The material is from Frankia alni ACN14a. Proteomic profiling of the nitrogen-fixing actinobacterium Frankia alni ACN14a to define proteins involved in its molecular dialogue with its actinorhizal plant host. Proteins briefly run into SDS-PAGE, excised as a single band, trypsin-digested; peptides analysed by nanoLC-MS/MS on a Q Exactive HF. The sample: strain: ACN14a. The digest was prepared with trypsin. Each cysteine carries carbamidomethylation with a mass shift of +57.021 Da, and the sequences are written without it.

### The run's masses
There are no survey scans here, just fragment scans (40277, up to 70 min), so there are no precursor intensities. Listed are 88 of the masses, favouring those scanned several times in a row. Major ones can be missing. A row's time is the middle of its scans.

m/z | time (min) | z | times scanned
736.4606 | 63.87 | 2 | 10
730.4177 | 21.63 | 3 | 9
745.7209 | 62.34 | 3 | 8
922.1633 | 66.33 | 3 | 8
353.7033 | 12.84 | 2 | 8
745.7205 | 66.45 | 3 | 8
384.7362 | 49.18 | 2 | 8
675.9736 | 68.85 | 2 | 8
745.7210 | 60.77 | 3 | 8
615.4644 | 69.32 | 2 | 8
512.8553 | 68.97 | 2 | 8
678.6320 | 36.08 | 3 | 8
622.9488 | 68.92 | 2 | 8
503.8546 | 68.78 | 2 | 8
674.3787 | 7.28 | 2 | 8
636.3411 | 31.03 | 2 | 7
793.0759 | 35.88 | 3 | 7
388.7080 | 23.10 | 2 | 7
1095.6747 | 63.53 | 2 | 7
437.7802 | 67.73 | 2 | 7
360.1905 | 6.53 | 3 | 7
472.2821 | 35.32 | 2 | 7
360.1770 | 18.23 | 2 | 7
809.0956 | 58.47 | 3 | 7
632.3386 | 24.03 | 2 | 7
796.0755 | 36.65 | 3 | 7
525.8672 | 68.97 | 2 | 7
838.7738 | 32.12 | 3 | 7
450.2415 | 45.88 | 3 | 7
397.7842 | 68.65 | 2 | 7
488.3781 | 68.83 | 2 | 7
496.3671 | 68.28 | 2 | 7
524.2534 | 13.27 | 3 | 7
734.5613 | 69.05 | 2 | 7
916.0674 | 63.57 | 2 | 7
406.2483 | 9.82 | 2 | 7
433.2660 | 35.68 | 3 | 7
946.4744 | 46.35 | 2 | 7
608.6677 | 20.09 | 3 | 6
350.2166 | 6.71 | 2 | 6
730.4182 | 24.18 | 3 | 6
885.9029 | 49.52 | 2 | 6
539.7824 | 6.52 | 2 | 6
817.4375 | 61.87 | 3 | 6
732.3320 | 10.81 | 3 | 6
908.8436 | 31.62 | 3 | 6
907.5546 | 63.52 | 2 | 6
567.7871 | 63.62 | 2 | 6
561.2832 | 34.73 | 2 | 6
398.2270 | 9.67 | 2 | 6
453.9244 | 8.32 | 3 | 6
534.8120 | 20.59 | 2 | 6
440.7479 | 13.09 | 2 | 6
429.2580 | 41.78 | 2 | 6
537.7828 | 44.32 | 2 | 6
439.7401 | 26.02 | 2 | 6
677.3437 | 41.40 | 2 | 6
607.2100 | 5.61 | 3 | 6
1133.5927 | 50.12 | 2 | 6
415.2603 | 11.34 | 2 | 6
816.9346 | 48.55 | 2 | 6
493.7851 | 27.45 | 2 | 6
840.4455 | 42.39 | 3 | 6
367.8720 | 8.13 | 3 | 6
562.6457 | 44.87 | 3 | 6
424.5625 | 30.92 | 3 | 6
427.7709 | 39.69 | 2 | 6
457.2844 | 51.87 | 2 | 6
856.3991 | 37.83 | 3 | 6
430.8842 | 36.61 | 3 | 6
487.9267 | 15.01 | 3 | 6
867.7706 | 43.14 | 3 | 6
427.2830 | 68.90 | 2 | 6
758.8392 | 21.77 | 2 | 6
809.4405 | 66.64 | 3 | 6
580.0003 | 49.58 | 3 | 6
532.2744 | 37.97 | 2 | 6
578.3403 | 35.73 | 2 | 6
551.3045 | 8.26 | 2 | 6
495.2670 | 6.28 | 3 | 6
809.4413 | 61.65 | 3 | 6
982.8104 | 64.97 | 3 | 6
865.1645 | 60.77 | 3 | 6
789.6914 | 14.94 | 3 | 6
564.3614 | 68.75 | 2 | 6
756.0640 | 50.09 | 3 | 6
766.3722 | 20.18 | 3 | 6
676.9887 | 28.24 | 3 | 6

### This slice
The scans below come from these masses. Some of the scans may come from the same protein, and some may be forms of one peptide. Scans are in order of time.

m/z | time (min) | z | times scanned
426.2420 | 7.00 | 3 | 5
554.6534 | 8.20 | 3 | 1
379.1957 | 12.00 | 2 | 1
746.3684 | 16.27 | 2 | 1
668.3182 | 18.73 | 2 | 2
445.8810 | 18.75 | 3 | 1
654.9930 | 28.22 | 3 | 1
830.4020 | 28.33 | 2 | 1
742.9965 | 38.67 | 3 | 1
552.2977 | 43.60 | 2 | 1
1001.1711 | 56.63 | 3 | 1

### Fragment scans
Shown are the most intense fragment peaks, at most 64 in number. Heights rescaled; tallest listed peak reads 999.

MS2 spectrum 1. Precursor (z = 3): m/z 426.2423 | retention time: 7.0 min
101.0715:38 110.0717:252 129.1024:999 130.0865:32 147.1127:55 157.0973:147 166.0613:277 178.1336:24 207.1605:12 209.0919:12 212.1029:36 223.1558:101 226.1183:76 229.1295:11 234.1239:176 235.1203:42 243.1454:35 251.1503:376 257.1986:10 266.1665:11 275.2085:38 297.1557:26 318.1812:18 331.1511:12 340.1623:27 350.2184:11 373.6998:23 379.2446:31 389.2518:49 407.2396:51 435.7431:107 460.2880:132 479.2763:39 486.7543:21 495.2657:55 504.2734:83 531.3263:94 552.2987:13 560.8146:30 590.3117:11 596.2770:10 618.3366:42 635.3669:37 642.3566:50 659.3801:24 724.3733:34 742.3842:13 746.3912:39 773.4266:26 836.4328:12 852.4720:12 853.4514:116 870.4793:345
What each peak is: a2 (129.10), internal IH (251.15), y8 (870.48), imm. H (110.07), b2 (157.10), y4 (460.29), y8-NH3 (853.45), y8++ (435.74), internal IH-CO (223.16), y5 (531.33), y9++ (504.27), y1 (147.11), b4 (407.24), y6-NH3 (642.36), y3 (389.25), internal HP (235.12), b6 (618.34), b7 (746.39), y2 (275.21), imm. Q (101.07), internal PN (212.10), internal NK (243.15), y1-NH3 (130.09), a4 (379.24), y10++ (560.81), internal PNQ (340.16), y7 (773.43), y6 (659.38), b7++ (373.70), y10-NH3++ (552.30), internal VIH (350.22), y5++ (266.17), internal PNQAAN (596.28), y2-H2O (257.20)
Potential peptides:
1) GVIHPNQAANKK (99%)

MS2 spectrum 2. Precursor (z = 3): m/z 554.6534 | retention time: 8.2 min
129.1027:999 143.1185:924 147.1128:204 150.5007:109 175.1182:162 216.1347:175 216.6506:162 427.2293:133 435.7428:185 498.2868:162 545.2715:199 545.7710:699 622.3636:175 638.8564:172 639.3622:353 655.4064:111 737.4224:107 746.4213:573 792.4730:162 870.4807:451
Against scan 1, the neutral mass is about 385.23 Da heavier. The peaks in common include scan 1's y1, y8 and y8++. Moved by the same mass: that scan's b4 to 792.47 (b8 here).
What each peak is: y1-H2O (129.10), a2 (143.12), y14++ (746.42), y8 (870.48), y1 (147.11), y8++ (435.74), internal SK (216.13), y12++ (638.86), b8 (792.47), y8-NH3++ (427.23), b7 (655.41), y14-H2O++ (737.42)
Potential peptides:
1) AVSKGVIHPNQAANKK (90%)

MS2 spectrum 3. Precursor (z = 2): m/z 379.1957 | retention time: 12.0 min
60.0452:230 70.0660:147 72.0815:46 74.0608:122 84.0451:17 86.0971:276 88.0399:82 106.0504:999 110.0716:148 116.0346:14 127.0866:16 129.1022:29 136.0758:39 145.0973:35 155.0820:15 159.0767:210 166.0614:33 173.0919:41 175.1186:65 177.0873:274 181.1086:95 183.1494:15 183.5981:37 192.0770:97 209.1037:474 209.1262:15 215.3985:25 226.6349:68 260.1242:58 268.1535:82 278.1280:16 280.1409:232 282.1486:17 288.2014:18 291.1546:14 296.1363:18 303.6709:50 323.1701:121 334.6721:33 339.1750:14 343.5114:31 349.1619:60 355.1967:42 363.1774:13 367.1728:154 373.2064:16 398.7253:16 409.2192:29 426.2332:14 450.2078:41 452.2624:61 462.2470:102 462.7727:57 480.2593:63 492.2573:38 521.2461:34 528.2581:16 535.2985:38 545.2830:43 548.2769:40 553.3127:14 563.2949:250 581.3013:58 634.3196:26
What each peak is: y1 (106.05), b2 (209.10), imm. L/I (86.10), y2 (177.09), b6-H2O (563.29), b3 (280.14), imm. S (60.05), y2-H2O (159.08), b4 (367.17), imm. H (110.07), imm. T (74.06), b5-H2O (462.25), a2 (181.11), y1-H2O (88.04), b5 (480.26), a5 (452.26), b4-H2O (349.16), b6 (581.30), y3-H2O (260.12), internal TA (173.09), internal TA-CO (145.10), y7-H2O++ (334.67), internal HASL (409.22), internal HAS (296.14), b6-H2O++ (282.15), y4-H2O (373.21), internal TA-H2O (155.08), b6++ (291.15), a6 (553.31)
Potential peptides:
1) AHASLTAS (99%)

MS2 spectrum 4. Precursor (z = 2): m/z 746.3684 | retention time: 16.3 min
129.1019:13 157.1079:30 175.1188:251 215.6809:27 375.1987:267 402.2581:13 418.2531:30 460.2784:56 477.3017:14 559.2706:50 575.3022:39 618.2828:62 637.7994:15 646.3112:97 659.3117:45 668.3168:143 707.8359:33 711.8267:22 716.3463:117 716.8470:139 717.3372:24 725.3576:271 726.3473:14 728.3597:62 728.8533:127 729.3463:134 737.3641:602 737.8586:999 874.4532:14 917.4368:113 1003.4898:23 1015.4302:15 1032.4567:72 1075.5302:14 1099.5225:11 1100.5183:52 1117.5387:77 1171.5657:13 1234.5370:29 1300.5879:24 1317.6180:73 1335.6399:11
What each peak is: parent-NH3++ (737.86), parent-H2O++ (737.36), y3 (375.20), y1 (175.12), y12++ (668.32), y9 (917.44), b10 (1117.54), b12 (1317.62), y10 (1032.46), y6 (618.28), b3 (460.28), b10-NH3 (1100.52), b10++ (559.27), b12++ (659.31), b4 (575.30), y1-H2O (157.11), b12-NH3 (1300.59), y10-NH3 (1015.43), b7 (874.45), y12 (1335.64), b10-H2O (1099.52)
Potential peptides:
1) RFRDAVEAGDAER (99%)

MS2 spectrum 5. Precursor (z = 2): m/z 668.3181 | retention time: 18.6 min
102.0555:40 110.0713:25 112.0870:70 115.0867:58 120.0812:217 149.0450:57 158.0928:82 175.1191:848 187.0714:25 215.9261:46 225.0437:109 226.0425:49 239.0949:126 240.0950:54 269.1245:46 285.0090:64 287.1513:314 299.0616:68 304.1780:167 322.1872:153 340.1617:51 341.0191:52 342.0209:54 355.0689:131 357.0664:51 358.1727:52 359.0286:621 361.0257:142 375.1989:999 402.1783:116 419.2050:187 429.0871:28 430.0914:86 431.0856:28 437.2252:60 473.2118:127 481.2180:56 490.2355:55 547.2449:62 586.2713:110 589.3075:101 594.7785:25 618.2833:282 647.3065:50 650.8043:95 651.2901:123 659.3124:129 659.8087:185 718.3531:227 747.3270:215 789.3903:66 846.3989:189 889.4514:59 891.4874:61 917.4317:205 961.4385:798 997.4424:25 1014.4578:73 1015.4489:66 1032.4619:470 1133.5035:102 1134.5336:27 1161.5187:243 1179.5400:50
Against scan 4, this peptide measures about 156.10 Da lighter. Shared peaks include scan 4's y1, y3, y6 and y9. Moved by the same mass, divided by the ion's charge: that scan's b3 to 304.18 (b2 here), b4 to 419.21 (b3 here), b7 to 718.35 (b6 here), b10 to 961.44 (b9 here), b10++ to 481.22 (b9++ here).
What each peak is: y3 (375.20), y1 (175.12), b9 (961.44), b10 (1032.46), b2-NH3 (287.15), y6 (618.28), b11 (1161.52), b6 (718.35), imm. F (120.08), y7 (747.33), y9 (917.43), b8 (846.40), b3 (419.21), parent-NH3++ (659.81), b2 (304.18), parent-H2O++ (659.31), b4-NH3 (473.21), b3-NH3 (402.18), y11-NH3++ (586.27), b5 (589.31), y1-NH3 (158.09), b10-H2O (1014.46), imm. R-NH3 (112.09), b7 (789.39), b10-NH3 (1015.45), y5 (547.24), b9++ (481.22), b4 (490.24), y3-NH3 (358.17), imm. E (102.06), y11++ (594.78), internal DA (187.07)
Potential peptides:
1) FRDAVEAGDAER (99%)

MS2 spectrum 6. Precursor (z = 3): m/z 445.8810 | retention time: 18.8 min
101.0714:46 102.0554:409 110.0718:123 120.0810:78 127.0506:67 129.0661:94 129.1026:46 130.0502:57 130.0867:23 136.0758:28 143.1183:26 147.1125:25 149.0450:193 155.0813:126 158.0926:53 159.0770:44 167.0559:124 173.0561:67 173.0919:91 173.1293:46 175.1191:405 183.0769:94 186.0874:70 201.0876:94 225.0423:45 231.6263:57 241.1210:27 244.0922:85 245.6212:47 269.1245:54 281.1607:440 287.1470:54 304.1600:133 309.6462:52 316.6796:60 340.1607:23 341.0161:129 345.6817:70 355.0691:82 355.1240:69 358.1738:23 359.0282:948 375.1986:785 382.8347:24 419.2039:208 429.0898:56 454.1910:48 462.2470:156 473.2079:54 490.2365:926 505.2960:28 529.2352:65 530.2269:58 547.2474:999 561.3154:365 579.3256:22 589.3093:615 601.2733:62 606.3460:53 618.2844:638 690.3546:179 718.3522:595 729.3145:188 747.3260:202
Same neutral mass as scan 5, at another charge and at about the same time. Shared peaks include scan 5's b4, b5, b6, y1, y3, y5, y6 and y7.
What each peak is: y5 (547.25), b4 (490.24), y3 (375.20), y6 (618.28), b5 (589.31), b6 (718.35), imm. E (102.06), y1 (175.12), a5 (561.32), b3 (419.20), y7 (747.33), y7-H2O (729.31), a6 (690.35), a4 (462.25), y2 (304.16), internal EA (201.09), internal EA-H2O (183.08), internal AG (129.07), internal EA-CO (173.09), internal AGD (244.09), imm. F (120.08), internal GD (173.06), y5-H2O (529.24), b2-NH3 (287.15), y1-NH3 (158.09), y6++ (309.65), b4++ (245.62), internal AG-CO (101.07), y3-NH3 (358.17)
Potential peptides:
1) FRDAVEAGDAER (99%)

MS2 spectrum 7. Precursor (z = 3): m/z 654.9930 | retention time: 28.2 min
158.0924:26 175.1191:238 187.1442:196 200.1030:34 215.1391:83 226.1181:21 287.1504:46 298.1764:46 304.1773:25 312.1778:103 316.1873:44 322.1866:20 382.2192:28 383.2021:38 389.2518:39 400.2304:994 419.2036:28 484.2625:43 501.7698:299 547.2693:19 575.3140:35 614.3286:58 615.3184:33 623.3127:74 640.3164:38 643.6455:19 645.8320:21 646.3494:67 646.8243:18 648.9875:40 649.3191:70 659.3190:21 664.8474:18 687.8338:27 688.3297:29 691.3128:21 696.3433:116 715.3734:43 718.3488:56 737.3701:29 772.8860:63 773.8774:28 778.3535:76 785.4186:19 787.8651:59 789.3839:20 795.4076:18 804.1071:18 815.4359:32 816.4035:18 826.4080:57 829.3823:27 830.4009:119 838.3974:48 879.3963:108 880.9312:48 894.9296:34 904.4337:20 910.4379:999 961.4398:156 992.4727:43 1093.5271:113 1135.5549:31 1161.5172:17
Relative to scan 5, this peptide measures about 627.34 Da heavier. The peaks in common include that scan's b2, b3, b6, b7, b9, b11 and y1.
What each peak is: y9++ (501.77), y1 (175.12), b9 (961.44), y16++ (830.40), y12++ (623.31), parent-NH3+++ (649.32), y6 (646.35), y15++ (772.89), b15++ (787.87), b6 (718.35), b2-NH3 (287.15), parent-H2O+++ (648.99), y3 (389.25), y5 (575.31), b17++ (894.93), y13++ isotope (688.33), y14++ (737.37), b3 (419.20), b8-NH3 (829.38), y13++ (687.83), y1-NH3 (158.09), b2 (304.18), b12++ (659.32), b7 (789.38), y7-NH3 (785.42), b11 (1161.52)
Potential peptides:
1) FRDAVEAGDAERAGETLR (99%)
Looks chimeric with: TITLTSTYDHR, charge 2, m/z 654.33; its peaks: b2 (215.14), y2 (312.18), b3 (316.19), y5 (691.31), y6 (778.35), y7 (879.40), y9 (1093.53)

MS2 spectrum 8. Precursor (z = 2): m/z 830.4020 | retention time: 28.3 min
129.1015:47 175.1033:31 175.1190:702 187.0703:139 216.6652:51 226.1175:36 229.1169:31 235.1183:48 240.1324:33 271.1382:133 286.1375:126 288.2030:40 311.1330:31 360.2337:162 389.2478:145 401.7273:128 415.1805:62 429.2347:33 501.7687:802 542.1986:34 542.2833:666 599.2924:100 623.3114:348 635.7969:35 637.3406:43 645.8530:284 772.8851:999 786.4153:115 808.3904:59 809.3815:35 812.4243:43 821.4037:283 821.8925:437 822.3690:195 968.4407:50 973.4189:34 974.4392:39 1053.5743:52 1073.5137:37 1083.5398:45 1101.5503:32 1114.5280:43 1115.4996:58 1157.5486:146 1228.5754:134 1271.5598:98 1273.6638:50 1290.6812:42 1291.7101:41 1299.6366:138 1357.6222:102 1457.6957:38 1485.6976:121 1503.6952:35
Against scan 7, the neutral mass is about 303.17 Da lighter. Shared peaks include that scan's y1, y3, y9++, y12++ and y15++. Moved by the same mass: that scan's b6 to 415.18 (b4 here).
What each peak is: y15++ (772.89), y9++ (501.77), y1 (175.12), parent-NH3++ (821.89), y12++ (623.31), parent-H2O++ (821.40), y11-NH3 (1157.55), y3 (389.25), b2 (187.07), y12-NH3 (1228.58), b3 (286.14), b15 (1485.70), y13-NH3 (1357.62), b13 (1271.56), b4 (415.18), y2 (288.20), internal VE (229.12)
Potential peptides:
1) DAVEAGDAERAGETLR (99%)

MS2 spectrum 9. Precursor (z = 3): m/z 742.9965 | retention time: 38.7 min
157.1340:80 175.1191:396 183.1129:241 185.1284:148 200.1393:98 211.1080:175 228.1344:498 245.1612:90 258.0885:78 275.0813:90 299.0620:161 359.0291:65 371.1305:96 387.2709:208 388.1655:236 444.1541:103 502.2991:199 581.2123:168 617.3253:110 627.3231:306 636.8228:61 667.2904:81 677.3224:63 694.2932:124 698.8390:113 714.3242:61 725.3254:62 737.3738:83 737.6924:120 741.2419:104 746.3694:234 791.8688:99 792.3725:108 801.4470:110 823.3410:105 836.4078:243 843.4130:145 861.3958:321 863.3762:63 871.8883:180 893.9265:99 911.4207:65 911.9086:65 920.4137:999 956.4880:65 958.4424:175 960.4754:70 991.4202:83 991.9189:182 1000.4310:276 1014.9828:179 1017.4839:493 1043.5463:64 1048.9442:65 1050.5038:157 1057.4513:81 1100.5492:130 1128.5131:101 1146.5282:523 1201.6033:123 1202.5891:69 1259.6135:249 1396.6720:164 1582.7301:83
What each peak is: y16++ (920.41), y10 (1146.53), b2 (228.13), y9 (1017.48), y1 (175.12), y7 (861.40), y17++ (1000.43), y11 (1259.61), b3 (388.17), y6 (746.37), y3 (387.27), y4 (502.30), y17-NH3++ (991.92), y15++ (871.89), b2-NH3 (211.11), internal PCGEH (581.21), y12 (1396.67), y12++ (698.84), y5 (617.33), y14++ isotope (792.37), internal PCGE (444.15), y10-H2O (1128.51), y14++ (791.87), a2 (200.14), internal NC (275.08), y17-H2O++ (991.42), y14 (1582.73), y18++ (1057.45), y17+++ (667.29), internal CP (258.09), y16-NH3++ (911.91), y18-NH3++ (1048.94), y15-NH3++ (863.38)
Potential peptides:
1) LNCPCGEHIEGVDEDDLVR (99%)

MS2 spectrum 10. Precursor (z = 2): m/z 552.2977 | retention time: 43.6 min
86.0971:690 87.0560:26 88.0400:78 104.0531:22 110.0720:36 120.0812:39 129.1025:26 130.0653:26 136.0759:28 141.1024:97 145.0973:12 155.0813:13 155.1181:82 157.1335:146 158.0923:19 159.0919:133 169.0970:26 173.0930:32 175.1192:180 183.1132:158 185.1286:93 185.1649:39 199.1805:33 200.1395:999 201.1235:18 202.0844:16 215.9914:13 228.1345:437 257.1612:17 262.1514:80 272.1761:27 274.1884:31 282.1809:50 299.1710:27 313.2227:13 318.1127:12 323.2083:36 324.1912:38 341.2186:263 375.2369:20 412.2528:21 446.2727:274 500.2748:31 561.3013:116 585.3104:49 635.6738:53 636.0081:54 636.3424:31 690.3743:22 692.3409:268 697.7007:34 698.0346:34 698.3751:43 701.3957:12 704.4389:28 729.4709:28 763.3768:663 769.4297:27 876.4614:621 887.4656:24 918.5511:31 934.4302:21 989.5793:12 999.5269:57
What each peak is: a2 (200.14), imm. L/I (86.10), y7 (763.38), y8 (876.46), b2 (228.13), y4 (446.27), y6 (692.34), b3 (341.22), y1 (175.12), internal TV-H2O (183.11), internal LA-CO (157.13), y5 (561.30), internal LA (185.13), imm. D (88.04), b3-NH3 (324.19), b3-H2O (323.21), internal AT (173.09), y2 (274.19), a1 (87.06), imm. M (104.05), b4 (412.25), y3 (375.24), y1-NH3 (158.09), internal TV (201.12), y2-NH3 (257.16), internal AT-H2O (155.08), a3 (313.22), internal AT-CO (145.10), internal AMD (318.11)
Potential peptides:
1) NLLAMDATVR (99%)

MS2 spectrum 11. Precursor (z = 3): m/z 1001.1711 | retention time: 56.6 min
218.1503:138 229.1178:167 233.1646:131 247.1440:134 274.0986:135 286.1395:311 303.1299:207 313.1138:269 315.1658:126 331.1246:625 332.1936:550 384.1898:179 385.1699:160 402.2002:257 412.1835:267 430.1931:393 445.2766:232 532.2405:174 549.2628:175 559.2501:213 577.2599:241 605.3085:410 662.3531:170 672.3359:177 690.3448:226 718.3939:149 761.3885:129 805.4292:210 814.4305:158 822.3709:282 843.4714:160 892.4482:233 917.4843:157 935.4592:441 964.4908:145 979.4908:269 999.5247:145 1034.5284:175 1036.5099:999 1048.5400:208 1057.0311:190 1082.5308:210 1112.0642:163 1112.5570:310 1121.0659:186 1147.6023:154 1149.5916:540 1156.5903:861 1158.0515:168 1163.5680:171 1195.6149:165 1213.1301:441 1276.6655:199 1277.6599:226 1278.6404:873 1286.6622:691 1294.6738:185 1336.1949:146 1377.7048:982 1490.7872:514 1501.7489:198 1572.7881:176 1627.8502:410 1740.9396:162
What each peak is: y10 (1036.51), y13 (1377.70), y12 (1278.64), y22++ (1156.59), y24++ (1286.66), b4 (331.12), y3 (332.19), y11 (1149.59), y14 (1490.79), y23++ (1213.13), y5 (605.31), y15 (1627.85), b5 (430.19), internal GEV (286.14), y21-NH3++ (1112.56), y9 (979.49), b4-H2O (313.11), b5-H2O (412.18), a5 (402.20), b6 (577.26), y8 (892.45), y4 (445.28), b7 (690.34), y24-H2O++ (1277.66), b6-H2O (559.25), y7 (805.43), a4 (303.13), y20++ (1057.03), y21++ (1121.07), b7-H2O (672.34), a7 (662.35), internal EV (229.12), y21-H2O++ (1112.06), y16 (1740.94), y15++ (814.43), y6 (718.39), y25++ (1336.19), y19++ (999.52), y2 (218.15), internal VF (247.14), b8 (761.39), y3-NH3 (315.17)
Potential peptides:
1) GSGEVFLAQDAADLHIVELGSSSLCINAK (99%)

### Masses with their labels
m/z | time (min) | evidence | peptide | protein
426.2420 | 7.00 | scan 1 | GVIHPNQAANKK | rpsT
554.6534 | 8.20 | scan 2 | AVSKGVIHPNQAANKK | rpsT
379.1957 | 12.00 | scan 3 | AHASLTAS | rpsT
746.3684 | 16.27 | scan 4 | RFRDAVEAGDAER | rpsT
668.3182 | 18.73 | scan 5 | FRDAVEAGDAER | rpsT
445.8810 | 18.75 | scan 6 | FRDAVEAGDAER | rpsT
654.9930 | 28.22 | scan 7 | FRDAVEAGDAERAGETLR | rpsT
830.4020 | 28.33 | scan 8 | DAVEAGDAERAGETLR | rpsT
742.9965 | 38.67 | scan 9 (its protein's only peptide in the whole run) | LNCPCGEHIEGVDEDDLVR | DUF1059 domain-containing protein (Q0RI23) (rests on one peptide)
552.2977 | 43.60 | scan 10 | NLLAMDATVR | Tellurium resistance protein (Q0RHB2)
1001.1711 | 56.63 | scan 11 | GSGEVFLAQDAADLHIVELGSSSLCINAK | Tellurium resistance protein (Q0RHB2)

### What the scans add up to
- Scans 1, 2, 3, 4, 5, 6, 7 and 8: 7 peptides of Small ribosomal subunit protein bS20 (rpsT, Q0RP83). These scans cover residues 48-66, 75-90 and 96-103 of its 103 residues.
- Scans 10 and 11: 2 peptides of Tellurium resistance protein (FRAAL4477, Q0RHB2). These scans cover residues 325-363 of its 463 residues.